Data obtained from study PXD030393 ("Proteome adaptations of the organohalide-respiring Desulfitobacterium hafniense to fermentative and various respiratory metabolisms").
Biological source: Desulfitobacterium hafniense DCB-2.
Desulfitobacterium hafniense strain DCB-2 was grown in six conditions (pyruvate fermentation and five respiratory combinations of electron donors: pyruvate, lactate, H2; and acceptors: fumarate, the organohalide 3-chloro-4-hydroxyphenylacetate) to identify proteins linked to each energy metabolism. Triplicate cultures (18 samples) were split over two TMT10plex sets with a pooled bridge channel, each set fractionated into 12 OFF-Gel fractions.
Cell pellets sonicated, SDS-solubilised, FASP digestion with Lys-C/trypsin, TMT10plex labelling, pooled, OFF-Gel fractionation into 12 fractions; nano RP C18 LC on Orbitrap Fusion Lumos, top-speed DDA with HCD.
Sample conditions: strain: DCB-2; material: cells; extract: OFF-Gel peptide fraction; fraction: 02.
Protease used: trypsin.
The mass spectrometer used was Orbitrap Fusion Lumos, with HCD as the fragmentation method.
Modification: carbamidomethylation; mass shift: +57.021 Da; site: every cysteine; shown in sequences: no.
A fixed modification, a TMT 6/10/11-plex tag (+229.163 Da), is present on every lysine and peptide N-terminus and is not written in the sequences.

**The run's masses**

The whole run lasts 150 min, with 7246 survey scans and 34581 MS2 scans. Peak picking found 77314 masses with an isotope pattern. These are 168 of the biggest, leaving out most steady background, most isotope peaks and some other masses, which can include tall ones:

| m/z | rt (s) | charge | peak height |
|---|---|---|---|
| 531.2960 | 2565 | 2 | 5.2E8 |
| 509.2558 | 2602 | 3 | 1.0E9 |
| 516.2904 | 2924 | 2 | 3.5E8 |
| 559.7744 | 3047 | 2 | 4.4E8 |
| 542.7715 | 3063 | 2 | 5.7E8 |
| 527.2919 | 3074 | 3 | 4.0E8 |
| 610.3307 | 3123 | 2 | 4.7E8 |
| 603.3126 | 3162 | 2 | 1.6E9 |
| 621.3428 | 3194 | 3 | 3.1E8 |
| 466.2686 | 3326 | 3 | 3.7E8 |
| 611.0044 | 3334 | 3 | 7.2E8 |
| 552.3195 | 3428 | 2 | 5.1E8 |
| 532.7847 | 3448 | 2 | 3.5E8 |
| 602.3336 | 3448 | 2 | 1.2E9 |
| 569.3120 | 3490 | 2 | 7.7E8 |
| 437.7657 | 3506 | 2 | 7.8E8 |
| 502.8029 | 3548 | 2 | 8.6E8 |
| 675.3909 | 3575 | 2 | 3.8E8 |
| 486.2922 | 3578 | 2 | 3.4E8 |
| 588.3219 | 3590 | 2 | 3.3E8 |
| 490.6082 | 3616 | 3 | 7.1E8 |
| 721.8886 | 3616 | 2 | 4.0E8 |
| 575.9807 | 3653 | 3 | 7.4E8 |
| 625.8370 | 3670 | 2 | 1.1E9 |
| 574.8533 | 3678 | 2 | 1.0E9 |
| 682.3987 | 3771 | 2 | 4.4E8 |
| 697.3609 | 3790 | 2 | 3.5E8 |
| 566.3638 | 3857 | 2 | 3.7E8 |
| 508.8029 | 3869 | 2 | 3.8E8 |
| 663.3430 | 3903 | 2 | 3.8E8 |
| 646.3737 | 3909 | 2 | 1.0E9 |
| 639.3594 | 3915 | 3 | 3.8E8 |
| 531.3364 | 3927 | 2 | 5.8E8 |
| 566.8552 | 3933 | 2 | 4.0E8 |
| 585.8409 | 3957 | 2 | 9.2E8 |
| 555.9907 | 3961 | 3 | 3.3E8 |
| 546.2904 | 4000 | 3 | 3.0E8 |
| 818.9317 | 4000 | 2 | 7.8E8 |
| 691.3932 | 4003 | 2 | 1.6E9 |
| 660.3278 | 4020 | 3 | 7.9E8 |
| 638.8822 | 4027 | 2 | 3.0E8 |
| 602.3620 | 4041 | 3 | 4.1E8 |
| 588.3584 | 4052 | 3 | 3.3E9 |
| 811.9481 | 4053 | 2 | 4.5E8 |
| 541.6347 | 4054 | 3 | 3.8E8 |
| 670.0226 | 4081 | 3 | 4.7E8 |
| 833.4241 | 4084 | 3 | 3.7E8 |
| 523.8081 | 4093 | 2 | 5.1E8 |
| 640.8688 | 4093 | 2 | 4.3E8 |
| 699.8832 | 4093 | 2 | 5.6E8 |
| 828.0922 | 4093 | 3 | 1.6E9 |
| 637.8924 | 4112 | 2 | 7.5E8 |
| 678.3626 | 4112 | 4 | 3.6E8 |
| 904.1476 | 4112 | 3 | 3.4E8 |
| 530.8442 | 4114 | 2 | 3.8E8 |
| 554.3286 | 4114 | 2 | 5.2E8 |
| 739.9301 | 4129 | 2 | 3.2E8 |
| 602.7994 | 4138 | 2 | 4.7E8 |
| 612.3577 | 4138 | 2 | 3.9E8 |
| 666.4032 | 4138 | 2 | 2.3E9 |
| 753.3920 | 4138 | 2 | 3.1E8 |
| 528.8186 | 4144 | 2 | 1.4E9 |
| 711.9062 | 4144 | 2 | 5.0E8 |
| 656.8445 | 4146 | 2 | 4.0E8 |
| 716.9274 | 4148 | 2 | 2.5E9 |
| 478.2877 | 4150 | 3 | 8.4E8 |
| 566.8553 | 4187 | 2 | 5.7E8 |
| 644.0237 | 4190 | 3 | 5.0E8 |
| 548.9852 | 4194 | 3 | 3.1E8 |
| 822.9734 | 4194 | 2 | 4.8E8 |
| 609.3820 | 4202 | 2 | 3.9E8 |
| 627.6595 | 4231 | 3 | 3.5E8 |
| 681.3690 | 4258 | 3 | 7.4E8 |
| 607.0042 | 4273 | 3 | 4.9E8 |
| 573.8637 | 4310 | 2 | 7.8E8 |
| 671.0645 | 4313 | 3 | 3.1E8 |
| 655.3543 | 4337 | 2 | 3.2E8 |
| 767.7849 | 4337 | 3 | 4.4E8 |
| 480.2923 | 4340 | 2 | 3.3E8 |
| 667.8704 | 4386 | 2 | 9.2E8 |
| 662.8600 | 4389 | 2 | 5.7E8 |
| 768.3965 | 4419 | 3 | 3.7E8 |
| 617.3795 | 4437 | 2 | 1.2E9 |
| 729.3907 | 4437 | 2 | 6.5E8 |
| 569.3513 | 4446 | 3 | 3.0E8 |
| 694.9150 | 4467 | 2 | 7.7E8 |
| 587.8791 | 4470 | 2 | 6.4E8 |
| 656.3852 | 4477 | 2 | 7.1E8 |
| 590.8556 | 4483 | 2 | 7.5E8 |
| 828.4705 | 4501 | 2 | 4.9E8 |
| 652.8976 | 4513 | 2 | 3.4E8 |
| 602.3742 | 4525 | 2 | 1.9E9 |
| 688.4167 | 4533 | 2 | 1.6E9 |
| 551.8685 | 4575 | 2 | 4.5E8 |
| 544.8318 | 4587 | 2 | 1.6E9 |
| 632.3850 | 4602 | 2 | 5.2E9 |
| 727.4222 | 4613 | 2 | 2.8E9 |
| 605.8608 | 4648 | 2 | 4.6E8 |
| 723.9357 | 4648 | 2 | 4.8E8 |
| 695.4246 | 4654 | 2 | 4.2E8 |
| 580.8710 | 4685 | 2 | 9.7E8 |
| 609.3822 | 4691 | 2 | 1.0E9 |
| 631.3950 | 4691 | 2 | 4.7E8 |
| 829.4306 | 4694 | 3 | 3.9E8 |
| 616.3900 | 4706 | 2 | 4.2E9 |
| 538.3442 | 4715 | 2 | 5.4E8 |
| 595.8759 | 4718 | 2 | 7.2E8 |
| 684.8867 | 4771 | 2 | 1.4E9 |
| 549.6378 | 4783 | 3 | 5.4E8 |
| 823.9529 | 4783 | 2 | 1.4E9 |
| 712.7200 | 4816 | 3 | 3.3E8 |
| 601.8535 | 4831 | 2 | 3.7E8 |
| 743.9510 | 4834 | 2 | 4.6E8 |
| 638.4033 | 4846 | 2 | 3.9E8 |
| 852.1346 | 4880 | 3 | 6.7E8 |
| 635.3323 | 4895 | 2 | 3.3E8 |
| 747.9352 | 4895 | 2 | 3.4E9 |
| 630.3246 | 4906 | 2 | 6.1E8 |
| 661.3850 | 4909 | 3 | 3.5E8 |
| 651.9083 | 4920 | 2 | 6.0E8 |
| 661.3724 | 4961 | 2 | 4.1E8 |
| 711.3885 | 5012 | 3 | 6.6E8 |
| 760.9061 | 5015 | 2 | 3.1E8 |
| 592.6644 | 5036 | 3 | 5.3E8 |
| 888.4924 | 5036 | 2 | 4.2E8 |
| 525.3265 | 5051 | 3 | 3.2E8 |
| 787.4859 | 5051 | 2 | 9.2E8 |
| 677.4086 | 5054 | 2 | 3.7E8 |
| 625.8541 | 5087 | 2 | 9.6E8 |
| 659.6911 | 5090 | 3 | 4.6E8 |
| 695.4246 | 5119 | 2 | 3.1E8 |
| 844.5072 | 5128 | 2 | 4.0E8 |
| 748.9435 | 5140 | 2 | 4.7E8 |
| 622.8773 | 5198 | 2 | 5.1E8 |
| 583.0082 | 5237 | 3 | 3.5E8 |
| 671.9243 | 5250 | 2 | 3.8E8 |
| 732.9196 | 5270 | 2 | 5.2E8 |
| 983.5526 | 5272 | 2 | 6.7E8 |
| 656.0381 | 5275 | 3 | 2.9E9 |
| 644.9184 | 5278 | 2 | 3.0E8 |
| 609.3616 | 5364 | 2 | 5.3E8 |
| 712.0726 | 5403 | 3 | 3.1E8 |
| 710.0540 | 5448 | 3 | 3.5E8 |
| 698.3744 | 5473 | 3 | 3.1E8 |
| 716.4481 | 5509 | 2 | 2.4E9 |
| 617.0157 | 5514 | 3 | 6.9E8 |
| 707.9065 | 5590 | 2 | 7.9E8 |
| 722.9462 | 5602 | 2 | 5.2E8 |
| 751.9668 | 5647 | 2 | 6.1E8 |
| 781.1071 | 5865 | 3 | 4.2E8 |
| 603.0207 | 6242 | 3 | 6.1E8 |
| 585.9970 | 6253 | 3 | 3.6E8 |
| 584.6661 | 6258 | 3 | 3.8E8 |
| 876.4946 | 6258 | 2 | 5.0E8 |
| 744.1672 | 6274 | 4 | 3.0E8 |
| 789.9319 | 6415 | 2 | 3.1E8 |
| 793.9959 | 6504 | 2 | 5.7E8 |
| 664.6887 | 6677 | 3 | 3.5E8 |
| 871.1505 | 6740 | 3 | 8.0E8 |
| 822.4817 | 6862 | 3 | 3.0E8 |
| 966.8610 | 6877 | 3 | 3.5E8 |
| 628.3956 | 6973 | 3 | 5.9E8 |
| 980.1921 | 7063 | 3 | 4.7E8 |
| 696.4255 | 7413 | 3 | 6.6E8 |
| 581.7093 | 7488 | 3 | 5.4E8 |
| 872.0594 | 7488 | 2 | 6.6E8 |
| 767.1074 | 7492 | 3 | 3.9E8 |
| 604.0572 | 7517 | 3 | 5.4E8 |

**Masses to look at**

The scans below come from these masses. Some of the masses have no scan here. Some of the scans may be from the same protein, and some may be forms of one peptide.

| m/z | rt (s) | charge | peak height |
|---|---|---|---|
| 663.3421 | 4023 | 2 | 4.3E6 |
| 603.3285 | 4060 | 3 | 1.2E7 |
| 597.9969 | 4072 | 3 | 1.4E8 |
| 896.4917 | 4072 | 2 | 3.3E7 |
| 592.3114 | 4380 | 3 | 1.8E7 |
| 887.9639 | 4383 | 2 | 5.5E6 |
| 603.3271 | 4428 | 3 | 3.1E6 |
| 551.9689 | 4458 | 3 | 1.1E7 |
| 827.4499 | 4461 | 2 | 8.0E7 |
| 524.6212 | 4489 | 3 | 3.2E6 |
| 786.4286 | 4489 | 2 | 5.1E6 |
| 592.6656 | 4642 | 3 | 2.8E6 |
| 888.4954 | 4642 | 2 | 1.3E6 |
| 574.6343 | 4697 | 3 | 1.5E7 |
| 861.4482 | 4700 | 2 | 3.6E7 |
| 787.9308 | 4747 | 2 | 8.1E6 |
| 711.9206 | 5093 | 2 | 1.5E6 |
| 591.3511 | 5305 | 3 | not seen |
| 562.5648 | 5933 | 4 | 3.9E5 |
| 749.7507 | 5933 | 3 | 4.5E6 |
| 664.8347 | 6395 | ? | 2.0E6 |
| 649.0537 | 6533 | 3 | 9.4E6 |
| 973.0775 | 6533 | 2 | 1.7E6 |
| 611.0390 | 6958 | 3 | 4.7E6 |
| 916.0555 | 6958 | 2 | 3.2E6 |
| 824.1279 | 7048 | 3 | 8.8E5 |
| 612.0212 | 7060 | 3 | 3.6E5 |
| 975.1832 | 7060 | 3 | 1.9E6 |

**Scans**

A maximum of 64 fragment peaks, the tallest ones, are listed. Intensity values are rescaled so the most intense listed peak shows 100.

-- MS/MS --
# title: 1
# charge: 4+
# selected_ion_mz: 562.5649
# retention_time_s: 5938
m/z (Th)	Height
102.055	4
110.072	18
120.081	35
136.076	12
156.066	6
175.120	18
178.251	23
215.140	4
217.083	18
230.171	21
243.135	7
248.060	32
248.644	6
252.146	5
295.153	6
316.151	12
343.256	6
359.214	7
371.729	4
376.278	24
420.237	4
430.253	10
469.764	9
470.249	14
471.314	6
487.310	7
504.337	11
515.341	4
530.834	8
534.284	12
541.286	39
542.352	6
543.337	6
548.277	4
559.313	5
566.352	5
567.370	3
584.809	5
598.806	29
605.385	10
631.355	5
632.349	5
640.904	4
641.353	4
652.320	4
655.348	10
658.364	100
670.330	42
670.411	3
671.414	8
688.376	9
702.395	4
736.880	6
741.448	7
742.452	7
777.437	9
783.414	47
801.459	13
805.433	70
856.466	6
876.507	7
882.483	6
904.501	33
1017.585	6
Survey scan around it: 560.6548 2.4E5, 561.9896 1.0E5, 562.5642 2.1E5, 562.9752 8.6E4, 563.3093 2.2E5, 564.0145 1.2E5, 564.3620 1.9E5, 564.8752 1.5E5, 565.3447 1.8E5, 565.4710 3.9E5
Explained peaks: 102.055 -> immonium E, 110.072 -> immonium H, 136.076 -> immonium Y, 230.171 -> tag ion, 376.278 -> y1, 469.764 -> b6^2, 487.310 -> y2-NH3, 504.337 -> y2, 534.284 -> b7^2, 598.806 -> b8^2, 605.385 -> y3, 655.348 -> b9^2, 688.376 -> b4, 736.880 -> b10^2, 801.459 -> b5
Candidate: SIEEIHEEIYAVTQK (near certain)
Source protein: Thymidylate kinase (tmk, B8FZX7)

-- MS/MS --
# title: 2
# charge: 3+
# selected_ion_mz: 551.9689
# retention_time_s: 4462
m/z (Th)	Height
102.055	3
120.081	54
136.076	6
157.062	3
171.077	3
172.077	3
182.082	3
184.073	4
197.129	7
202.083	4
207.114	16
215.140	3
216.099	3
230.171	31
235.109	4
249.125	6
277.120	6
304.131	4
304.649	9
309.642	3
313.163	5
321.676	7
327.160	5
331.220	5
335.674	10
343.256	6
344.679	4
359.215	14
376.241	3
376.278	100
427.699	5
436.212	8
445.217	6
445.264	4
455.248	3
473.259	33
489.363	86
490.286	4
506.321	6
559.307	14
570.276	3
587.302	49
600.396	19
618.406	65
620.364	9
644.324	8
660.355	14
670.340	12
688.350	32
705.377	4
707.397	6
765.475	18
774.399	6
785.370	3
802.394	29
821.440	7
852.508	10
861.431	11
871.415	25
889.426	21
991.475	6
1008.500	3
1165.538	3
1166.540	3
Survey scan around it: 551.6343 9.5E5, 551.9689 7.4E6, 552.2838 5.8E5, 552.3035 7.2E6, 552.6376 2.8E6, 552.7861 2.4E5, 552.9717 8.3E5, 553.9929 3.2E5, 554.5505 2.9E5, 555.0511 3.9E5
Explained peaks: 102.055 -> immonium E, 120.081 -> immonium F, 184.073 -> internal-NS-H2O, 202.083 -> internal-NS, 207.114 -> internal-SF-CO, 216.099 -> internal-NT, 230.171 -> tag ion, 235.109 -> internal-SF, 249.125 -> internal-FE-CO, 277.120 -> internal-FE, 331.220 -> a1, 359.215 -> b1, 376.278 -> y1, 445.264 -> a2, 455.248 -> b2-H2O, 473.259 -> b2, 489.363 -> y2, 559.307 -> a3, 570.276 -> b3-NH3, 587.302 -> b3, 600.396 -> y3-H2O, 618.406 -> y3, 660.355 -> a4, 670.340 -> b4-H2O, 688.350 -> b4, 765.475 -> y4, 774.399 -> a5, 785.370 -> b5-NH3, 802.394 -> b5, 852.508 -> y5, 861.431 -> a6, 871.415 -> b6-H2O, 889.426 -> b6, 1165.538 -> b8, 1166.540 -> b8 isotope
Candidate: ENNTNSFEIK (near certain)
Source protein: Cytochrome bd ubiquinol oxidase subunit I (Dhaf_1310, B8G248)

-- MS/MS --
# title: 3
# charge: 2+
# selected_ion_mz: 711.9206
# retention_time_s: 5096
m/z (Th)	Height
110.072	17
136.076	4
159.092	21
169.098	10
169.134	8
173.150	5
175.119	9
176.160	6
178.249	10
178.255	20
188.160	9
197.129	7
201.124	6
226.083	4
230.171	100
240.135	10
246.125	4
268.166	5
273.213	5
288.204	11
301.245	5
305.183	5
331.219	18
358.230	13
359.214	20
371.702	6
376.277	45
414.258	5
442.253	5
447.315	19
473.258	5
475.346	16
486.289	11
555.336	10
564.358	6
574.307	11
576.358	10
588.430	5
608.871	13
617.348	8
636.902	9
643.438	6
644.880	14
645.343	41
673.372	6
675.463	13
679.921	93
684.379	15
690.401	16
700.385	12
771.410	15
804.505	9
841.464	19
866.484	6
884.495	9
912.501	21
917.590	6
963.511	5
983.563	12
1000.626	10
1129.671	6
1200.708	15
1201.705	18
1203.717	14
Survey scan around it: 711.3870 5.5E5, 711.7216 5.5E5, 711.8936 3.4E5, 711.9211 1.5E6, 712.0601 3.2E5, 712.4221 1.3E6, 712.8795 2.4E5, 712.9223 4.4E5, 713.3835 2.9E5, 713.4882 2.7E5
Explained peaks: 230.171 -> tag ion, 331.219 -> a1, 359.214 -> b1, 376.277 -> y1, 442.253 -> b2-CH4SO, 475.346 -> y2, 555.336 -> b3-CH4SO, 588.430 -> y3, 675.463 -> y4, 679.921 -> p-CH4SO^2, 684.379 -> b4-CH4SO, 771.410 -> b5-CH4SO, 804.505 -> y5, 884.495 -> b6-CH4SO, 917.590 -> y6, 983.563 -> b7-CH4SO, 1000.626 -> y7-CH4SO
Candidate: EM(ox)LESLVK (very likely)
Source protein: Chromosomal replication initiator DnaA domain protein (Dhaf_2996, B8FYU6)

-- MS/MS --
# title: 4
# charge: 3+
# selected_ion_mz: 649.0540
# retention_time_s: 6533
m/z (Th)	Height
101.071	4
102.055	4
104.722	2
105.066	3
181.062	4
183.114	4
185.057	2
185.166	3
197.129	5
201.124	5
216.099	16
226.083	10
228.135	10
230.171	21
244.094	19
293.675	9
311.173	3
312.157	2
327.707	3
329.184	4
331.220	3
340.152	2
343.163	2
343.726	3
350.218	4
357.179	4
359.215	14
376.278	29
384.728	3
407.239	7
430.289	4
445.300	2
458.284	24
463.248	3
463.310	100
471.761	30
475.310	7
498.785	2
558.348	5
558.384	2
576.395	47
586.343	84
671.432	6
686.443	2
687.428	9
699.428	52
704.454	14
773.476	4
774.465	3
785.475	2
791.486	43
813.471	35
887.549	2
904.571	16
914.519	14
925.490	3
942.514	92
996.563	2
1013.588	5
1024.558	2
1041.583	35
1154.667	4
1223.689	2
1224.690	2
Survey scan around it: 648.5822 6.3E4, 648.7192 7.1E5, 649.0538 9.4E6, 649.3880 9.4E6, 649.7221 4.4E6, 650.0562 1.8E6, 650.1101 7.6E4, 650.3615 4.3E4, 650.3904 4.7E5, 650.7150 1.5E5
Explained peaks: 101.071 -> immonium Q, 102.055 -> immonium E, 183.114 -> internal-IS-H2O, 201.124 -> internal-IS, 216.099 -> internal-SQ, 226.083 -> internal-NE-H2O, 228.135 -> internal-VQ, 230.171 -> tag ion, 244.094 -> internal-NE, 311.173 -> internal-ISQ-H2O, 329.184 -> internal-ISQ, 331.220 -> a1, 343.163 -> internal-NEV, 343.726 -> y4-H2O^2, 357.179 -> internal-INE, 359.215 -> b1, 376.278 -> y1, 430.289 -> a2, 445.300 -> y2-H2O, 458.284 -> b2, 463.310 -> y2, 558.348 -> a3, 558.384 -> y3-H2O, 576.395 -> y3, 586.343 -> b3, 671.432 -> a4, 686.443 -> y4-H2O, 687.428 -> y4-NH3, 699.428 -> b4, 704.454 -> y4, 773.476 -> y5-H2O, 774.465 -> y5-NH3, 785.475 -> a5, 791.486 -> y5, 813.471 -> b5, 887.549 -> y6-NH3, 904.571 -> y6, 914.519 -> a6, 925.490 -> b6-NH3, 942.514 -> b6, 1013.588 -> a7, 1024.558 -> b7-NH3, 1041.583 -> b7, 1154.667 -> b8, 1223.689 -> b9-H2O, 1224.690 -> b9-H2O isotope
Candidate: EVQINEVISQLSK (near certain)
Source protein: GTP diphosphokinase (Dhaf_3609, B8FQT9)

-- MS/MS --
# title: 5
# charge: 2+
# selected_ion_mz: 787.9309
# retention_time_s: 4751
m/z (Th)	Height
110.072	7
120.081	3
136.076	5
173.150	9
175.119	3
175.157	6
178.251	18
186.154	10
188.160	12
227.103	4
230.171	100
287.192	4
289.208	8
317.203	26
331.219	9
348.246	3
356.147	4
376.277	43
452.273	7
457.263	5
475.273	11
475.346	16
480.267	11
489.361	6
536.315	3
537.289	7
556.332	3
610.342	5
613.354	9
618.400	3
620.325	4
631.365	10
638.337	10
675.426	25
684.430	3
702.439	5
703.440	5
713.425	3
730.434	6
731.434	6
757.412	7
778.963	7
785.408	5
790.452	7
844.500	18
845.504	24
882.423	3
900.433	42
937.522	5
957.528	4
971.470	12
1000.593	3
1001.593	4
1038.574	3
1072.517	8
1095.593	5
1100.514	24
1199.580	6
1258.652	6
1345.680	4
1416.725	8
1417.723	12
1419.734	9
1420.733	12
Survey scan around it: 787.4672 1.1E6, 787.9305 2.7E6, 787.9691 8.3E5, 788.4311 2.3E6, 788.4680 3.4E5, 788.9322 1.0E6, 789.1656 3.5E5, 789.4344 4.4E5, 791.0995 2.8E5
Explained peaks: 120.081 -> immonium F, 136.076 -> immonium Y, 230.171 -> tag ion, 289.208 -> a1, 317.203 -> b1, 376.277 -> y1, 452.273 -> a2, 475.346 -> y2, 480.267 -> b2, 537.289 -> b3, 610.342 -> a4, 620.325 -> b4-H2O, 638.337 -> b4, 675.426 -> y4, 757.412 -> a5, 785.408 -> b5, 790.452 -> y5, 882.423 -> b6-H2O, 900.433 -> b6, 937.522 -> y6, 971.470 -> b7, 1038.574 -> y7, 1072.517 -> a8, 1095.593 -> y8, 1100.514 -> b8, 1199.580 -> b9, 1258.652 -> y9
Candidate: SYGTFDAEVK (near certain)
Source protein: Cytochrome bd ubiquinol oxidase subunit I (Dhaf_1310, B8G248)

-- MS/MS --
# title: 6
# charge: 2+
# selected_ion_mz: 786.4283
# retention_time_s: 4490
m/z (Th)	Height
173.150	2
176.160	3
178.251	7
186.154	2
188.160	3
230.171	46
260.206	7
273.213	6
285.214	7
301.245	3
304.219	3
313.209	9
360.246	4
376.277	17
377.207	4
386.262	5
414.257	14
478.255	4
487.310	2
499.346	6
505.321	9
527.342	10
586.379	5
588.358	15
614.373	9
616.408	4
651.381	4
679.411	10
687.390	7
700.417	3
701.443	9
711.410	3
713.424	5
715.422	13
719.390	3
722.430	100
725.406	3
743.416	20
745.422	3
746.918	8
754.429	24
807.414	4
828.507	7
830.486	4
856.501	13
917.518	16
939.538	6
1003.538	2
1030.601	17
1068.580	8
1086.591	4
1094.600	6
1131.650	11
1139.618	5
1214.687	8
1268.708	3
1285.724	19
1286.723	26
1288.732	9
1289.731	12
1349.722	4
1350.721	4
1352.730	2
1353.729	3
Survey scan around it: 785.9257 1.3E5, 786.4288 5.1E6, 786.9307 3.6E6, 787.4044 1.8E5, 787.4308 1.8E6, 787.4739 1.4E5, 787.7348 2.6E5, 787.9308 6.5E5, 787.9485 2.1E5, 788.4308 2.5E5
Explained peaks: 230.171 -> tag ion, 376.277 -> y1, 377.207 -> b1, 414.257 -> b2-CH4SO, 478.255 -> b2, 487.310 -> y2-H2O, 505.321 -> y2, 527.342 -> b3-CH4SO, 588.358 -> y3-CH4SO, 614.373 -> b4-CH4SO, 701.443 -> y4-CH4SO, 743.416 -> b5-CH4SO, 754.429 -> p-CH4SO^2, 807.414 -> b5, 830.486 -> y5-CH4SO, 856.501 -> b6-CH4SO, 917.518 -> y6-CH4SO, 1003.538 -> b7-CH4SO, 1030.601 -> y7-CH4SO, 1094.600 -> y7, 1131.650 -> y8-CH4SO
Candidate: M(ox)TISELM(ox)EK (very likely)
Source protein: GTP diphosphokinase (Dhaf_3609, B8FQT9)

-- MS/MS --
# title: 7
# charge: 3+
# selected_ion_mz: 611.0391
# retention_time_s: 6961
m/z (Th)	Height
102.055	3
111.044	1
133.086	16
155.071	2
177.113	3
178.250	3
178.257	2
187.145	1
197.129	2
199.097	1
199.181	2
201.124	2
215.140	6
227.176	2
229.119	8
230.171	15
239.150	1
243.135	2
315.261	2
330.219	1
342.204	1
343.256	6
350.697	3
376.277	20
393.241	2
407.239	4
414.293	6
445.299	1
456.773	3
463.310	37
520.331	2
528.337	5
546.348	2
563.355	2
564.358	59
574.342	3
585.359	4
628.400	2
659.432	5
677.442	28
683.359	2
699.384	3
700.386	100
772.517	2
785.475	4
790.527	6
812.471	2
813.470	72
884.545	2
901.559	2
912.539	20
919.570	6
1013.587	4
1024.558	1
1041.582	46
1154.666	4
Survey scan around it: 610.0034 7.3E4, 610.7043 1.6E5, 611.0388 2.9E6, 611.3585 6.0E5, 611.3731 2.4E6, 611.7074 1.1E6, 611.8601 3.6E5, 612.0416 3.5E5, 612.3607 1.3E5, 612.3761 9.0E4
Explained peaks: 102.055 -> immonium E, 187.145 -> internal-LT-CO, 197.129 -> internal-LT-H2O, 199.181 -> internal-IL-CO, 201.124 -> internal-DI-CO, 215.140 -> internal-LT, 227.176 -> internal-IL, 229.119 -> internal-DI, 230.171 -> tag ion, 243.135 -> internal-EI, 315.261 -> a1, 330.219 -> y4-H2O^2, 342.204 -> internal-IVE, 343.256 -> b1, 376.277 -> y1, 414.293 -> b2, 445.299 -> y2-H2O, 463.310 -> y2, 528.337 -> b3, 546.348 -> y3-H2O, 564.358 -> y3, 585.359 -> b4, 659.432 -> y4-H2O, 677.442 -> y4, 683.359 -> b5-NH3, 700.386 -> b5, 772.517 -> y5-H2O, 785.475 -> a6, 790.527 -> y5, 813.470 -> b6, 884.545 -> a7, 901.559 -> y6-H2O, 912.539 -> b7, 919.570 -> y6, 1013.587 -> a8, 1024.558 -> b8-NH3, 1041.582 -> b8, 1154.666 -> b9
Candidate: LANGDIVEILTSK (near certain)
Source protein: GTP diphosphokinase (Dhaf_3609, B8FQT9)

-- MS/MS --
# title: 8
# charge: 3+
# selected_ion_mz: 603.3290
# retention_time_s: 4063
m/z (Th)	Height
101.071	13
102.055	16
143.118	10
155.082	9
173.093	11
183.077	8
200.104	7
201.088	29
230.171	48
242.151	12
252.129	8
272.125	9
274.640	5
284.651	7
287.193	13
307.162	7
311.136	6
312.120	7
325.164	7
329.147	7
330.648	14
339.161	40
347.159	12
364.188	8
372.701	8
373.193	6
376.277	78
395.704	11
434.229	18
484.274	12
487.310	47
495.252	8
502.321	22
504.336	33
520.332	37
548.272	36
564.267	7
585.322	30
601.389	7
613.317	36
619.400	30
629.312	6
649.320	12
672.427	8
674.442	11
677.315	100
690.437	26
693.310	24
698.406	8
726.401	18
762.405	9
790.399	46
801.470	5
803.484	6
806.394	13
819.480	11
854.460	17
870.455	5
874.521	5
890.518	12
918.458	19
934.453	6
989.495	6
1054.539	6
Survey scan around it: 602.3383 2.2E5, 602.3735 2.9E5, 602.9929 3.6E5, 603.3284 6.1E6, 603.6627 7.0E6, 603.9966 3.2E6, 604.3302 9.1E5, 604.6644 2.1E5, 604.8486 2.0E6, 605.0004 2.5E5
Explained peaks: 101.071 -> immonium Q, 102.055 -> immonium E, 230.171 -> tag ion, 272.125 -> internal-AEA, 287.193 -> b1, 311.136 -> internal-QAE-H2O, 329.147 -> internal-QAE, 376.277 -> y1, 487.310 -> y2-NH3, 504.336 -> y2, 564.267 -> b3, 674.442 -> y4, 693.310 -> b4, 803.484 -> y5, 806.394 -> b5, 874.521 -> y6, 934.453 -> b6
Candidate: GM(diox)NELQAEAVQK (very likely)
Source protein: Cytochrome bd ubiquinol oxidase subunit I (Dhaf_1310, B8G248)

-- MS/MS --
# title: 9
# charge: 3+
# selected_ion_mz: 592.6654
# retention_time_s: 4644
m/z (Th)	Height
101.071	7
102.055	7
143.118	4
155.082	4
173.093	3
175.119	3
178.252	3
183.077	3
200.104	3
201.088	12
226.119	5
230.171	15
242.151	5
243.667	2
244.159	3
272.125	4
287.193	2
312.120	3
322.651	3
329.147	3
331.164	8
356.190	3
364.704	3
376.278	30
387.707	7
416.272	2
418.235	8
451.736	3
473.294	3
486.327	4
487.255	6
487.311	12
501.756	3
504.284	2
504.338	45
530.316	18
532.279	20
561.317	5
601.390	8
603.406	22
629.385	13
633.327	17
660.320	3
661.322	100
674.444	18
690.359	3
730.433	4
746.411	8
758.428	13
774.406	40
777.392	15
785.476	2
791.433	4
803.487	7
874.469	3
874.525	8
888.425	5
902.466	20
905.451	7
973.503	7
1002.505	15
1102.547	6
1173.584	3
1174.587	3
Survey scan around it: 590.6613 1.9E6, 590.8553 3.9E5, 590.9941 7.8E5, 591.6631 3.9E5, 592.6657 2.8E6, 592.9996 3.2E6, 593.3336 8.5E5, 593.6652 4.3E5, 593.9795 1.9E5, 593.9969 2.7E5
Against scan 8, this peptide measures about 31.99 Da lighter. Shared peaks include scan 8's b1, y1, y2, y4, y5 and y6. Moved by the same mass: scan 8's b3 to 532.279, b4 to 661.322, b5 to 774.406, b6 to 902.466.
Explained peaks: 101.071 -> immonium Q, 102.055 -> immonium E, 173.093 -> internal-AE-CO, 183.077 -> internal-AE-H2O, 200.104 -> internal-QA, 201.088 -> internal-AE, 230.171 -> tag ion, 242.151 -> internal-LQ, 244.159 -> y2-NH3^2, 272.125 -> internal-AEA, 287.193 -> b1, 329.147 -> internal-QAE, 376.278 -> y1, 418.235 -> b2, 486.327 -> y2-H2O, 487.311 -> y2-NH3, 504.284 -> a3, 504.338 -> y2, 532.279 -> b3, 603.406 -> y3, 633.327 -> a4, 661.322 -> b4, 674.444 -> y4, 746.411 -> a5, 774.406 -> b5, 785.476 -> y5-H2O, 803.487 -> y5, 874.469 -> a6, 874.525 -> y6, 902.466 -> b6, 973.503 -> b7, 1102.547 -> b8, 1173.584 -> b9, 1174.587 -> b9 isotope
Candidate: GMNELQAEAVQK (near certain)
Source protein: Cytochrome bd ubiquinol oxidase subunit I (Dhaf_1310, B8G248)

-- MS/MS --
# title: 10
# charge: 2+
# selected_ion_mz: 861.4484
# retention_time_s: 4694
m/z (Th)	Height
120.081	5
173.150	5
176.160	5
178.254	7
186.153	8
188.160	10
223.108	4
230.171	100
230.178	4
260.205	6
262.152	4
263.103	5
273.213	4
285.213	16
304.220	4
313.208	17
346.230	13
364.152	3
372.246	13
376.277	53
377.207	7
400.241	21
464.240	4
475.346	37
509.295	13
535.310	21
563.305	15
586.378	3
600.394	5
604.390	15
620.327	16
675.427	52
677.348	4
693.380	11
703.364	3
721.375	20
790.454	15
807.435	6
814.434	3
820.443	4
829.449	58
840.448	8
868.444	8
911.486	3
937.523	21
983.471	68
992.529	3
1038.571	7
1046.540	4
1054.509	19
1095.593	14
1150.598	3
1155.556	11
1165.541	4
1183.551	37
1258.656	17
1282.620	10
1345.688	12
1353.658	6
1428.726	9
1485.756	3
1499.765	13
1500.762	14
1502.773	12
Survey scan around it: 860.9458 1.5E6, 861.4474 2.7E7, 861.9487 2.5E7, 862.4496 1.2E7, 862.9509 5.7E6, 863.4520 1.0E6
Compared with scan 5, the neutral mass is about 147.04 Da heavier. The peaks in common include scan 5's y1, y2, y4, y5, y6, y7, y8 and y9. Moved by the same mass: scan 5's b1 to 464.240 (b2 here).
Explained peaks: 120.081 -> immonium F, 230.171 -> tag ion, 364.152 -> internal-TFD, 376.277 -> y1, 377.207 -> b1, 400.241 -> b2-CH4SO, 464.240 -> b2, 475.346 -> y2, 563.305 -> b3-CH4SO, 586.378 -> y3-H2O, 604.390 -> y3, 620.327 -> b4-CH4SO, 675.427 -> y4, 721.375 -> b5-CH4SO, 790.454 -> y5, 829.449 -> p-CH4SO^2, 868.444 -> b6-CH4SO, 937.523 -> y6, 983.471 -> b7-CH4SO, 1038.571 -> y7, 1054.509 -> b8-CH4SO, 1095.593 -> y8, 1183.551 -> b9-CH4SO, 1258.656 -> y9, 1282.620 -> b10-CH4SO, 1345.688 -> y10
Candidate: M(ox)SYGTFDAEVK (near certain)
Source protein: Cytochrome bd ubiquinol oxidase subunit I (Dhaf_1310, B8G248)

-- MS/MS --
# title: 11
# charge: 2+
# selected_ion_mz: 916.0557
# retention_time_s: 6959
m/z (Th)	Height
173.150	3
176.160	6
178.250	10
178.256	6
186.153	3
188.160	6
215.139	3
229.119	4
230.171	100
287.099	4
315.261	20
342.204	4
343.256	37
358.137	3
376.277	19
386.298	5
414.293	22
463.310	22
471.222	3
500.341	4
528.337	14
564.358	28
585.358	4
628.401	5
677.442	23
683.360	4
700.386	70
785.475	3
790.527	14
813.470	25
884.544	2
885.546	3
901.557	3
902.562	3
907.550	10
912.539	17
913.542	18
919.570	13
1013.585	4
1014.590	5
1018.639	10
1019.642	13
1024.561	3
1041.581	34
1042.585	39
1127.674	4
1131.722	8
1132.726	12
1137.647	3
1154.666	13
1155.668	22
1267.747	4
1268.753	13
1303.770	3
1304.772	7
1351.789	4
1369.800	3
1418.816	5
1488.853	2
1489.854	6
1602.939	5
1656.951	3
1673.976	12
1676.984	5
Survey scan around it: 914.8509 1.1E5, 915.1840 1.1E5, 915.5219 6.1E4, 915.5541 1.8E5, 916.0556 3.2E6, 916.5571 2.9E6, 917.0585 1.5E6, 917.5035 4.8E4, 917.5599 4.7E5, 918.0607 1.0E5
The same neutral mass as scan 7, in a different charge state and at about the same time. Recurring here: that scan's b8, b9, y1, y2, y3, y4, y5 and y6.
Explained peaks: 215.139 -> internal-LT, 229.119 -> internal-DI, 230.171 -> tag ion, 287.099 -> internal-NGD, 315.261 -> a1, 342.204 -> internal-IVE, 343.256 -> b1, 358.137 -> internal-ANGD, 376.277 -> y1, 386.298 -> a2, 414.293 -> b2, 463.310 -> y2, 500.341 -> a3, 528.337 -> b3, 564.358 -> y3, 585.358 -> b4, 677.442 -> y4, 683.360 -> b5-NH3, 700.386 -> b5, 785.475 -> a6, 790.527 -> y5, 813.470 -> b6, 884.544 -> a7, 885.546 -> a7 isotope, 901.557 -> y6-H2O, 902.562 -> y6-H2O isotope, 912.539 -> b7, 913.542 -> b7 isotope, 919.570 -> y6, 1013.585 -> a8, 1018.639 -> y7, 1019.642 -> y7 isotope, 1024.561 -> b8-NH3, 1041.581 -> b8, 1042.585 -> b8 isotope, 1131.722 -> y8, 1137.647 -> b9-NH3, 1154.666 -> b9, 1267.747 -> b10, 1303.770 -> y10, 1488.853 -> y12
Candidate: LANGDIVEILTSK (near certain)
Source protein: GTP diphosphokinase (Dhaf_3609, B8FQT9)

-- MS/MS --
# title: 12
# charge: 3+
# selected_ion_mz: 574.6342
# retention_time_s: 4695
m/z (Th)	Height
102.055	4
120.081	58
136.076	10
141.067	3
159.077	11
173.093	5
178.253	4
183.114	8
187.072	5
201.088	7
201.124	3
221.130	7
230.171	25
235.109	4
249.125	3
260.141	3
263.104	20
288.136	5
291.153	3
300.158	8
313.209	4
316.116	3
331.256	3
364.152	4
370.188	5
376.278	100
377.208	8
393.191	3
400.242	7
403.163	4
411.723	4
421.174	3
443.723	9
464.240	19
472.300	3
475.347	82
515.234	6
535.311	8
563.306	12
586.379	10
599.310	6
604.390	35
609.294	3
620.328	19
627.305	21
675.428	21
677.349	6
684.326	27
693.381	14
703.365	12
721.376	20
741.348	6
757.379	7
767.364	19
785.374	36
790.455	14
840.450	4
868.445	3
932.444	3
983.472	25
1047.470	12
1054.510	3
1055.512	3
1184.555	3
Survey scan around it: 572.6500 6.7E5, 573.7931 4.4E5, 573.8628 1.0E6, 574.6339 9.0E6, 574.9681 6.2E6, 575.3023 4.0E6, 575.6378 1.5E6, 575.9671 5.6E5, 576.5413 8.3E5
Same neutral mass as scan 10, at another charge and at about the same time. Recurring here: that scan's b1, b2, y1, y2, y3, y4 and y5.
Explained peaks: 102.055 -> immonium E, 120.081 -> immonium F, 136.076 -> immonium Y, 141.067 -> internal-GT-H2O, 159.077 -> internal-GT, 173.093 -> internal-AE-CO, 187.072 -> internal-DA, 201.088 -> internal-AE, 221.130 -> internal-TF-CO, 230.171 -> tag ion, 235.109 -> internal-FD-CO, 249.125 -> internal-TF, 263.104 -> internal-FD, 300.158 -> internal-AEV, 316.116 -> internal-DAE, 364.152 -> internal-TFD, 376.278 -> y1, 377.208 -> b1, 400.242 -> b2-CH4SO, 421.174 -> internal-GTFD, 464.240 -> b2, 475.347 -> y2, 563.306 -> b3-CH4SO, 586.379 -> y3-H2O, 599.310 -> a3, 604.390 -> y3, 609.294 -> b3-H2O, 620.328 -> b4-CH4SO, 627.305 -> b3, 675.428 -> y4, 684.326 -> b4, 721.376 -> b5-CH4SO, 757.379 -> a5, 767.364 -> b5-H2O, 785.374 -> b5, 790.455 -> y5, 868.445 -> b6-CH4SO, 932.444 -> b6, 983.472 -> b7-CH4SO, 1047.470 -> b7, 1054.510 -> b8-CH4SO, 1055.512 -> b8-CH4SO isotope
Candidate: M(ox)SYGTFDAEVK (near certain)
Source protein: Cytochrome bd ubiquinol oxidase subunit I (Dhaf_1310, B8G248)

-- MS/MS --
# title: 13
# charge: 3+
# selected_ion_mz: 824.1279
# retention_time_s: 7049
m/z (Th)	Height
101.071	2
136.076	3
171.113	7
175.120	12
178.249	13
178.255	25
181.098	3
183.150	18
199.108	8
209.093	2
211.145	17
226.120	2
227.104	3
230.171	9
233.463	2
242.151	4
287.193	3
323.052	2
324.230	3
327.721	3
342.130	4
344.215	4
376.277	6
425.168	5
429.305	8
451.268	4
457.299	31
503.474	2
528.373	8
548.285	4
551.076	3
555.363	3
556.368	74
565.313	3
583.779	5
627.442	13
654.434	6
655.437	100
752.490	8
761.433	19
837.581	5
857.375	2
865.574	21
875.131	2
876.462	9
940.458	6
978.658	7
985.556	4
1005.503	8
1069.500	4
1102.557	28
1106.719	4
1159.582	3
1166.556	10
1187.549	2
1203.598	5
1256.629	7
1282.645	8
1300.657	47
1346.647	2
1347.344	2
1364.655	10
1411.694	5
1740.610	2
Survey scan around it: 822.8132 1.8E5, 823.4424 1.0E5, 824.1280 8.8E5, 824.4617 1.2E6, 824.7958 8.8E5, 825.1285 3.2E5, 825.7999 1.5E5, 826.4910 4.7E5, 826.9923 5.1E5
Explained peaks: 101.071 -> immonium Q, 136.076 -> immonium Y, 171.113 -> internal-GL, 175.120 -> y1, 181.098 -> internal-PT-H2O, 183.150 -> internal-PI-CO, 199.108 -> internal-PT, 209.093 -> internal-PE-H2O, 211.145 -> internal-PI, 226.120 -> internal-QP, 227.104 -> internal-PE, 230.171 -> tag ion, 242.151 -> internal-LQ, 287.193 -> b1, 324.230 -> internal-PIL, 342.130 -> internal-PED, 344.215 -> b2, 429.305 -> a3, 451.268 -> y3, 457.299 -> b3, 528.373 -> a4, 548.285 -> y4-NH3, 556.368 -> b4, 565.313 -> y4, 583.779 -> y9^2, 627.442 -> a5, 655.437 -> b5, 752.490 -> b6, 761.433 -> y6-CH4SO, 837.581 -> a7, 865.574 -> b7, 876.462 -> y7-CH4SO, 940.458 -> y7, 978.658 -> b8, 1005.503 -> y8-CH4SO, 1069.500 -> y8, 1102.557 -> y9-CH4SO, 1106.719 -> b9, 1166.556 -> y9, 1203.598 -> y10-CH4SO, 1300.657 -> y11-CH4SO, 1346.647 -> y11-H2O, 1364.655 -> y11
Candidate: GGLVVPILQPTPEDM(ox)LNYLR (near certain)
Source protein: Chromosomal replication initiator DnaA domain protein (Dhaf_2996, B8FYU6)

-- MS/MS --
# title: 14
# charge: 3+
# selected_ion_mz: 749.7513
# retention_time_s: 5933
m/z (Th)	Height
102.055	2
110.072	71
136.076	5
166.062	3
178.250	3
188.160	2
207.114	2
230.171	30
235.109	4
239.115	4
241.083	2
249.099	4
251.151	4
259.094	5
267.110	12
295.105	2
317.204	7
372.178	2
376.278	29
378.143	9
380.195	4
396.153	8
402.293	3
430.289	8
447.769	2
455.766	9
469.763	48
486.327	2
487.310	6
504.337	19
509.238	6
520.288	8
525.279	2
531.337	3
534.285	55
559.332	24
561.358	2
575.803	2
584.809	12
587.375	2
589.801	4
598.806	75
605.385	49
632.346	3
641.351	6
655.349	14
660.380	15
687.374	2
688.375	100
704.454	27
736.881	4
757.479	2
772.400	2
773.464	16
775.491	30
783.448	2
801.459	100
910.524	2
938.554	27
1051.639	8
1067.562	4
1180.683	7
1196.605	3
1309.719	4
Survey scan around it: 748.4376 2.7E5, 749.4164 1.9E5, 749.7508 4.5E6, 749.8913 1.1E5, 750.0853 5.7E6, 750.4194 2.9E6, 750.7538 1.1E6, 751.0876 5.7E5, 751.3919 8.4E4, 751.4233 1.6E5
Same neutral mass as scan 1, at another charge and at about the same time. Shared peaks include scan 1's b6^2, b7^2, b8^2, b9^2, b10^2, y1, y2 and y3.
Explained peaks: 102.055 -> immonium E, 110.072 -> immonium H, 136.076 -> immonium Y, 207.114 -> internal-YA-CO, 230.171 -> tag ion, 235.109 -> internal-YA, 239.115 -> internal-HE-CO, 241.083 -> internal-EE-H2O, 249.099 -> internal-HE-H2O, 251.151 -> internal-IH, 259.094 -> internal-EE, 267.110 -> internal-HE, 317.204 -> b1, 372.178 -> internal-IEE, 376.278 -> y1, 378.143 -> internal-HEE-H2O, 380.195 -> internal-EIH, 396.153 -> internal-HEE, 402.293 -> a2, 430.289 -> b2, 469.763 -> b6^2, 486.327 -> y2-H2O, 487.310 -> y2-NH3, 504.337 -> y2, 509.238 -> internal-EEIH, 525.279 -> b7-H2O^2, 531.337 -> a3, 534.285 -> b7^2, 559.332 -> b3, 587.375 -> y3-H2O, 589.801 -> b8-H2O^2, 598.806 -> b8^2, 605.385 -> y3, 655.349 -> b9^2, 660.380 -> a4, 688.375 -> b4, 704.454 -> y4, 736.881 -> b10^2, 757.479 -> y5-H2O, 772.400 -> b11^2, 773.464 -> a5, 775.491 -> y5, 783.448 -> b5-H2O, 801.459 -> b5, 938.554 -> y6, 1051.639 -> y7, 1067.562 -> b7, 1180.683 -> y8, 1196.605 -> b8, 1309.719 -> y9
Candidate: SIEEIHEEIYAVTQK (near certain)
Source protein: Thymidylate kinase (tmk, B8FZX7)

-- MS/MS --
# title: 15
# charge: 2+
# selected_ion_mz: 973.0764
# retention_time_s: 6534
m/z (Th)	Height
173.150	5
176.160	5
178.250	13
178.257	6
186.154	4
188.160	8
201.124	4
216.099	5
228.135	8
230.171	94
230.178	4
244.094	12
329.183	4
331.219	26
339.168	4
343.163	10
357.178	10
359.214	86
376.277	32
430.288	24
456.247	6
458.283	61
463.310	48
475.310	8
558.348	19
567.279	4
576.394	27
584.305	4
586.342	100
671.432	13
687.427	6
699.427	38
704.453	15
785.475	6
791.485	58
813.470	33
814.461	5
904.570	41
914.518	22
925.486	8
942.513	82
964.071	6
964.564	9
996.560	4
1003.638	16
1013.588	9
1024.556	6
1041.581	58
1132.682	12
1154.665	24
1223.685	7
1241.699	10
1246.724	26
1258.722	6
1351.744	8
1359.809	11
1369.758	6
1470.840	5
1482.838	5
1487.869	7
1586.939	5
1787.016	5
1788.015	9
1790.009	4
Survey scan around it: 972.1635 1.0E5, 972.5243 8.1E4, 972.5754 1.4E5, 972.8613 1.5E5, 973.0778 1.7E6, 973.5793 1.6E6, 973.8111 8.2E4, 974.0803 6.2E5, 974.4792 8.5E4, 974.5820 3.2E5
The same neutral mass as scan 4, in a different charge state and at about the same time. The peaks in common include scan 4's b7, b8, y1, y2, y3, y4, y5 and y6.
Explained peaks: 201.124 -> internal-IS, 216.099 -> internal-SQ, 228.135 -> internal-VQ, 230.171 -> tag ion, 244.094 -> internal-NE, 329.183 -> internal-ISQ, 331.219 -> a1, 339.168 -> internal-INE-H2O, 343.163 -> internal-NEV, 357.178 -> internal-INE, 359.214 -> b1, 376.277 -> y1, 430.288 -> a2, 456.247 -> internal-INEV, 458.283 -> b2, 463.310 -> y2, 558.348 -> a3, 576.394 -> y3, 586.342 -> b3, 671.432 -> a4, 687.427 -> y4-NH3, 699.427 -> b4, 704.453 -> y4, 785.475 -> a5, 791.485 -> y5, 813.470 -> b5, 904.570 -> y6, 914.518 -> a6, 925.486 -> b6-NH3, 942.513 -> b6, 964.071 -> p-H2O^2, 964.564 -> p-NH3^2, 1003.638 -> y7, 1013.588 -> a7, 1024.556 -> b7-NH3, 1041.581 -> b7, 1132.682 -> y8, 1154.665 -> b8, 1223.685 -> b9-H2O, 1241.699 -> b9, 1246.724 -> y9, 1351.744 -> b10-H2O, 1359.809 -> y10, 1369.758 -> b10, 1470.840 -> y11-NH3, 1482.838 -> b11, 1487.869 -> y11, 1586.939 -> y12
Candidate: EVQINEVISQLSK (near certain)
Source protein: GTP diphosphokinase (Dhaf_3609, B8FQT9)

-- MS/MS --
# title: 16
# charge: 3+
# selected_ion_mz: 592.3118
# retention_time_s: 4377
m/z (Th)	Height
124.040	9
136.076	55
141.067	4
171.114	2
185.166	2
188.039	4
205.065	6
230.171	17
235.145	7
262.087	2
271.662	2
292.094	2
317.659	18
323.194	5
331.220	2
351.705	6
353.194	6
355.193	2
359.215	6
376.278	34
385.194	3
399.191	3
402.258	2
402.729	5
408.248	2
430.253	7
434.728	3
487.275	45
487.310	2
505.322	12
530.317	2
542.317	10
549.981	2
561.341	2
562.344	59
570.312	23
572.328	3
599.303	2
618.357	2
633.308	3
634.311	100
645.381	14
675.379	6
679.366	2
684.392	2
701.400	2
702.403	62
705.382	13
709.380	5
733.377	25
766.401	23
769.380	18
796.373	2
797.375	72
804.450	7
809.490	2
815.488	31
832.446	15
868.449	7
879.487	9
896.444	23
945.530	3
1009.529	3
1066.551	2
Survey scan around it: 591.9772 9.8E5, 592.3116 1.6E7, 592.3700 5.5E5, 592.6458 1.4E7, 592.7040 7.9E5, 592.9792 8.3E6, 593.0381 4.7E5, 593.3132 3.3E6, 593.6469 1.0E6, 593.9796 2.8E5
Explained peaks: 136.076 -> immonium Y, 171.114 -> internal-IG, 205.065 -> internal-GM(ox), 230.171 -> tag ion, 262.087 -> internal-GM(ox)G, 323.194 -> y4-CH4SO^2, 331.220 -> a1, 355.193 -> y4^2, 359.215 -> b1, 376.278 -> y1, 402.258 -> a2, 430.253 -> b2, 487.275 -> b3, 487.310 -> y2-H2O, 505.322 -> y2, 562.344 -> y3, 570.312 -> b4-CH4SO, 634.311 -> b4, 645.381 -> y4-CH4SO, 702.403 -> y5-CH4SO, 709.380 -> y4, 733.377 -> b5-CH4SO, 766.401 -> y5, 769.380 -> a5, 797.375 -> b5, 815.488 -> y6-CH4SO, 832.446 -> b6-CH4SO, 868.449 -> a6, 879.487 -> y6, 896.444 -> b6, 945.530 -> b7-CH4SO, 1009.529 -> b7, 1066.551 -> b8
Candidate: EAGM(ox)YVIGM(ox)GEK (near certain)
Source protein: HTH OST-type domain-containing protein (Dhaf_2652, B8FW66)

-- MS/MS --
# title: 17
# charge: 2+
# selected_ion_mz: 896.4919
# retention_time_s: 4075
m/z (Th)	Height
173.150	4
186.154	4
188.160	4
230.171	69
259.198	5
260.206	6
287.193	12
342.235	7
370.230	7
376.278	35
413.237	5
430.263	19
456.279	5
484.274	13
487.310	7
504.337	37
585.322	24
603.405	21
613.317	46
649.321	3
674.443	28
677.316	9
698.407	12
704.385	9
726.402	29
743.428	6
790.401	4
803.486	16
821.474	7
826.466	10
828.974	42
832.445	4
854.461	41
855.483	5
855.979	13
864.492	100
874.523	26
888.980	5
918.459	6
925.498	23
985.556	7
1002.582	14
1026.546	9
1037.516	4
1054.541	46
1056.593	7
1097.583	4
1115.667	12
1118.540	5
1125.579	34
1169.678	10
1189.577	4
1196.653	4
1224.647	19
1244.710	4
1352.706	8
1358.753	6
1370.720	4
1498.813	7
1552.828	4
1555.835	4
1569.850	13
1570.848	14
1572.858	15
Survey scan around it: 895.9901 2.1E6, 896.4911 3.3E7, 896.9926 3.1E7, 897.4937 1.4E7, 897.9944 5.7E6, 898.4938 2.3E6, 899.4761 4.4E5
Relative to scan 9, the neutral mass is about 15.99 Da heavier. Recurring here: scan 9's b1, y1, y2, y3, y4, y5 and y6. Moved by the same mass: that scan's b4 to 677.316, b5 to 790.401, b6 to 918.459, b8 to 1118.540, b9 to 1189.577.
Explained peaks: 230.171 -> tag ion, 259.198 -> a1, 287.193 -> b1, 370.230 -> b2-CH4SO, 376.278 -> y1, 484.274 -> b3-CH4SO, 487.310 -> y2-NH3, 504.337 -> y2, 603.405 -> y3, 613.317 -> b4-CH4SO, 649.321 -> a4, 674.443 -> y4, 677.316 -> b4, 726.402 -> b5-CH4SO, 790.401 -> b5, 803.486 -> y5, 854.461 -> b6-CH4SO, 864.492 -> p-CH4SO^2, 874.523 -> y6, 918.459 -> b6, 925.498 -> b7-CH4SO, 985.556 -> y7-NH3, 1002.582 -> y7, 1054.541 -> b8-CH4SO, 1115.667 -> y8, 1118.540 -> b8, 1125.579 -> b9-CH4SO, 1189.577 -> b9, 1224.647 -> b10-CH4SO, 1244.710 -> y9, 1352.706 -> b11-CH4SO, 1358.753 -> y10
Candidate: GM(ox)NELQAEAVQK (near certain)
Source protein: Cytochrome bd ubiquinol oxidase subunit I (Dhaf_1310, B8G248)

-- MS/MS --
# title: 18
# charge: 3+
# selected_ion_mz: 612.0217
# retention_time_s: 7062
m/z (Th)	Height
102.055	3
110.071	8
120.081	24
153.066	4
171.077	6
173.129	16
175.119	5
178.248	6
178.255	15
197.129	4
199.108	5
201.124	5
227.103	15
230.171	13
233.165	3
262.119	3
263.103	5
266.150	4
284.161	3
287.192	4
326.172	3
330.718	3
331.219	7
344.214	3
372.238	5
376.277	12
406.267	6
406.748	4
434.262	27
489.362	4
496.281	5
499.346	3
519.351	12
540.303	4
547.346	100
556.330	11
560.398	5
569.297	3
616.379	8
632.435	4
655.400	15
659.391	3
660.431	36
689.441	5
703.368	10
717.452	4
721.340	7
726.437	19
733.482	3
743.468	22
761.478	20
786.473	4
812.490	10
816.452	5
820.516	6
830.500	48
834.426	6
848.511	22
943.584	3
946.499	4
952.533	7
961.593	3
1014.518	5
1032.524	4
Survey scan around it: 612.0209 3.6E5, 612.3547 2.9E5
Explained peaks: 102.055 -> immonium E, 120.081 -> immonium F, 230.171 -> tag ion, 376.277 -> y1, 489.362 -> y2, 540.303 -> b2, 560.398 -> y3, 689.441 -> y4, 703.368 -> b3, 816.452 -> b4, 1014.518 -> b6-H2O, 1032.524 -> b6
Candidate: YFYLESIEALK (very likely)
Source protein: Putative transcriptional regulator, PucR family (Dhaf_0789, B8FWW7)

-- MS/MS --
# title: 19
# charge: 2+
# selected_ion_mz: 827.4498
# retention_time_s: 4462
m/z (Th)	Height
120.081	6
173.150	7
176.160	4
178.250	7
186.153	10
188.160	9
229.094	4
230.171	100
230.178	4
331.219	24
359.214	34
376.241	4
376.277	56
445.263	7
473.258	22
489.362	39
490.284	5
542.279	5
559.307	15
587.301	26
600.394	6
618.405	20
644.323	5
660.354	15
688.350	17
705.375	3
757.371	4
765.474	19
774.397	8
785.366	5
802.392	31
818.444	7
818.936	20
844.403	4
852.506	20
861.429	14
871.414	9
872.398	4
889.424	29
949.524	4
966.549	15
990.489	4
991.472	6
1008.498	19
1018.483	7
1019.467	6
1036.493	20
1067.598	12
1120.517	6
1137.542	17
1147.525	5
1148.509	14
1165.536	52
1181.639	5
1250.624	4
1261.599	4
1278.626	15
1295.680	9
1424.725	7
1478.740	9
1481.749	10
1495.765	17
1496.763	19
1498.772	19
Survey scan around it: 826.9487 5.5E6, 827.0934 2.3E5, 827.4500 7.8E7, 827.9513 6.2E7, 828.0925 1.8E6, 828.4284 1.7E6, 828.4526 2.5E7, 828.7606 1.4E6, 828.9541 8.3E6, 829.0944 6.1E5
Same neutral mass as scan 2, at another charge and at about the same time. Shared peaks include that scan's b5, b6, b8, y1, y2, y3, y4 and y5.
Explained peaks: 120.081 -> immonium F, 229.094 -> internal-NN, 230.171 -> tag ion, 331.219 -> a1, 359.214 -> b1, 376.277 -> y1, 445.263 -> a2, 473.258 -> b2, 489.362 -> y2, 559.307 -> a3, 587.301 -> b3, 600.394 -> y3-H2O, 618.405 -> y3, 660.354 -> a4, 688.350 -> b4, 765.474 -> y4, 774.397 -> a5, 785.366 -> b5-NH3, 802.392 -> b5, 818.444 -> p-H2O^2, 818.936 -> p-NH3^2, 852.506 -> y5, 861.429 -> a6, 871.414 -> b6-H2O, 872.398 -> b6-NH3, 889.424 -> b6, 949.524 -> y6-NH3, 966.549 -> y6, 1008.498 -> a7, 1018.483 -> b7-H2O, 1019.467 -> b7-NH3, 1036.493 -> b7, 1067.598 -> y7, 1137.542 -> a8, 1147.525 -> b8-H2O, 1148.509 -> b8-NH3, 1165.536 -> b8, 1181.639 -> y8, 1250.624 -> a9, 1261.599 -> b9-NH3, 1278.626 -> b9, 1295.680 -> y9
Candidate: ENNTNSFEIK (near certain)
Source protein: Cytochrome bd ubiquinol oxidase subunit I (Dhaf_1310, B8G248)

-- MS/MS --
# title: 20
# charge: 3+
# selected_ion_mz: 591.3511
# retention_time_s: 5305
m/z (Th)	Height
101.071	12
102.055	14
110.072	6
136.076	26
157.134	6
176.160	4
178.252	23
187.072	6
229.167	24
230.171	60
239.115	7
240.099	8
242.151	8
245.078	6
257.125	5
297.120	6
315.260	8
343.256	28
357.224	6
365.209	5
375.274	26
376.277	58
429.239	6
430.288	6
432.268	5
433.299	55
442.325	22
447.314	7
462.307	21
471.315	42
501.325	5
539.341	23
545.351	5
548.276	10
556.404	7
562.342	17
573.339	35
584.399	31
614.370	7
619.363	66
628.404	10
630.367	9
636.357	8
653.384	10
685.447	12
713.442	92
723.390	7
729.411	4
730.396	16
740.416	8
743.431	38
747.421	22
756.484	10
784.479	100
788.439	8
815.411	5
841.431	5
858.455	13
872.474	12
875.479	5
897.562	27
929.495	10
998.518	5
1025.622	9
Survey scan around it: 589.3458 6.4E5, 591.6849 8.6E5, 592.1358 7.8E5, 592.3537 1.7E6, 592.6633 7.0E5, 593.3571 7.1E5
Explained peaks: 101.071 -> immonium Q, 102.055 -> immonium E, 187.072 -> internal-GE, 230.171 -> tag ion, 242.151 -> internal-QL, 257.125 -> internal-QQ, 315.260 -> a1, 343.256 -> b1, 365.209 -> y5-H2O^2, 376.277 -> y1, 429.239 -> y6-H2O^2, 433.299 -> y2, 471.315 -> b2, 556.404 -> a3, 562.342 -> y3, 584.399 -> b3, 619.363 -> y4, 685.447 -> a4, 713.442 -> b4, 729.411 -> y5-H2O, 730.396 -> y5-NH3, 747.421 -> y5, 756.484 -> a5, 784.479 -> b5, 858.455 -> y6-NH3, 875.479 -> y6, 897.562 -> b6, 1025.622 -> b7
Candidate: LQLEALQQGEGK (near certain)
Source protein: GTP diphosphokinase (Dhaf_3609, B8FQT9)

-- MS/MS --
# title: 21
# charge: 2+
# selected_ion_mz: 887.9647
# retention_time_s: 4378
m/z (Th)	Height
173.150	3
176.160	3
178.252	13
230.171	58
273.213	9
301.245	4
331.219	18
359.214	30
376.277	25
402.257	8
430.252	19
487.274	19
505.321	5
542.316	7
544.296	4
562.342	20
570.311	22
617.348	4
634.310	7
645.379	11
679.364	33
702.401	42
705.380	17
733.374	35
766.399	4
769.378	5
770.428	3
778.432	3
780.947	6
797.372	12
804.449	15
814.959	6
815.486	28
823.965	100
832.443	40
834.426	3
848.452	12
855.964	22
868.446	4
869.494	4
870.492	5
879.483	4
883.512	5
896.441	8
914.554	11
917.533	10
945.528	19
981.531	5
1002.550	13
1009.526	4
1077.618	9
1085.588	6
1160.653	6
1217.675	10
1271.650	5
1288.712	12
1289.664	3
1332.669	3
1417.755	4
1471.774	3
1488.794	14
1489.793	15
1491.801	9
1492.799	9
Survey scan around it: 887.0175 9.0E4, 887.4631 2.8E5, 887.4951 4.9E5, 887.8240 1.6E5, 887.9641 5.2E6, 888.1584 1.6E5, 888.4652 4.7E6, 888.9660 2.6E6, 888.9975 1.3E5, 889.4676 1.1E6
The same neutral mass as scan 16, at another charge and at about the same time. The peaks in common include scan 16's b5, b6, b7, y1, y2, y3, y5 and y6.
Explained peaks: 230.171 -> tag ion, 331.219 -> a1, 359.214 -> b1, 376.277 -> y1, 402.257 -> a2, 430.252 -> b2, 487.274 -> b3, 505.321 -> y2, 562.342 -> y3, 570.311 -> b4-CH4SO, 634.310 -> b4, 645.379 -> y4-CH4SO, 702.401 -> y5-CH4SO, 733.374 -> b5-CH4SO, 766.399 -> y5, 769.378 -> a5, 797.372 -> b5, 815.486 -> y6-CH4SO, 832.443 -> b6-CH4SO, 855.964 -> p-CH4SO^2, 868.446 -> a6, 879.483 -> y6, 896.441 -> b6, 914.554 -> y7-CH4SO, 945.528 -> b7-CH4SO, 981.531 -> a7, 1002.550 -> b8-CH4SO, 1009.526 -> b7, 1077.618 -> y8-CH4SO
Candidate: EAGM(ox)YVIGM(ox)GEK (near certain)
Source protein: HTH OST-type domain-containing protein (Dhaf_2652, B8FW66)

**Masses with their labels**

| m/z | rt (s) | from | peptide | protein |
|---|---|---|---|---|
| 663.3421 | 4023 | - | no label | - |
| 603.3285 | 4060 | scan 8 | GM(diox)NELQAEAVQK | Cytochrome bd ubiquinol oxidase subunit I (B8G248) |
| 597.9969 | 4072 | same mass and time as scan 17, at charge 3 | GM(ox)NELQAEAVQK | Cytochrome bd ubiquinol oxidase subunit I (B8G248) |
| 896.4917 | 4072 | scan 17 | GM(ox)NELQAEAVQK | Cytochrome bd ubiquinol oxidase subunit I (B8G248) |
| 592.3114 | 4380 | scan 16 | EAGM(ox)YVIGM(ox)GEK | HTH OST-type domain-containing protein (B8FW66) |
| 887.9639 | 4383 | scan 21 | EAGM(ox)YVIGM(ox)GEK | HTH OST-type domain-containing protein (B8FW66) |
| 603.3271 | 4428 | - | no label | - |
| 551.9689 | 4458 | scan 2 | ENNTNSFEIK | Cytochrome bd ubiquinol oxidase subunit I (B8G248) |
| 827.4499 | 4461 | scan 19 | ENNTNSFEIK | Cytochrome bd ubiquinol oxidase subunit I (B8G248) |
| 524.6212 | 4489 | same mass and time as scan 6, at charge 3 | M(ox)TISELM(ox)EK | GTP diphosphokinase (B8FQT9) |
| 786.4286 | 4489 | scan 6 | M(ox)TISELM(ox)EK | GTP diphosphokinase (B8FQT9) |
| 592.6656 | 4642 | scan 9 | GMNELQAEAVQK | Cytochrome bd ubiquinol oxidase subunit I (B8G248) |
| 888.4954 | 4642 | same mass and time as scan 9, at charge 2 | GMNELQAEAVQK | Cytochrome bd ubiquinol oxidase subunit I (B8G248) |
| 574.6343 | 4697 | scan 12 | M(ox)SYGTFDAEVK | Cytochrome bd ubiquinol oxidase subunit I (B8G248) |
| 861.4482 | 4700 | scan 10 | M(ox)SYGTFDAEVK | Cytochrome bd ubiquinol oxidase subunit I (B8G248) |
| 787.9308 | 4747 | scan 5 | SYGTFDAEVK | Cytochrome bd ubiquinol oxidase subunit I (B8G248) |
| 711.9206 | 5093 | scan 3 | EM(ox)LESLVK | Chromosomal replication initiator DnaA domain protein (B8FYU6) |
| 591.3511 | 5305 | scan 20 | LQLEALQQGEGK | GTP diphosphokinase (B8FQT9) |
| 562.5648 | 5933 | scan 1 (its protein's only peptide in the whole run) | SIEEIHEEIYAVTQK | tmk (rests on one peptide) |
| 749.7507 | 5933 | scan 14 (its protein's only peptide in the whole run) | SIEEIHEEIYAVTQK | tmk (rests on one peptide) |
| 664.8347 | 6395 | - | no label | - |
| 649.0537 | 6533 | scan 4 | EVQINEVISQLSK | GTP diphosphokinase (B8FQT9) |
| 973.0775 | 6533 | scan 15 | EVQINEVISQLSK | GTP diphosphokinase (B8FQT9) |
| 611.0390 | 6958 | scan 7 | LANGDIVEILTSK | GTP diphosphokinase (B8FQT9) |
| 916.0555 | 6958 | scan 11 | LANGDIVEILTSK | GTP diphosphokinase (B8FQT9) |
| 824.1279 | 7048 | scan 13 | GGLVVPILQPTPEDM(ox)LNYLR | Chromosomal replication initiator DnaA domain protein (B8FYU6) |
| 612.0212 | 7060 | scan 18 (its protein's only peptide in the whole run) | YFYLESIEALK | Putative transcriptional regulator, PucR family (B8FWW7) (rests on one peptide) |
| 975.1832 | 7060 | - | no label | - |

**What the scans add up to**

- Scans 2, 5, 8, 9, 10, 12, 17 and 19: 4 peptides of Cytochrome bd ubiquinol oxidase subunit I (Dhaf_1310, B8G248). These scans cover residues 274-283 and 291-313 of its 462 residues.
- Scans 3 and 13: 2 peptides of Chromosomal replication initiator DnaA domain protein (Dhaf_2996, B8FYU6). These scans cover residues 144-163 and 310-317 of its 329 residues.
- Scans 4, 6, 7, 11, 15 and 20: 4 peptides of GTP diphosphokinase (Dhaf_3609, B8FQT9). These scans cover residues 1-9, 208-220, 436-448 and 555-566 of its 726 residues.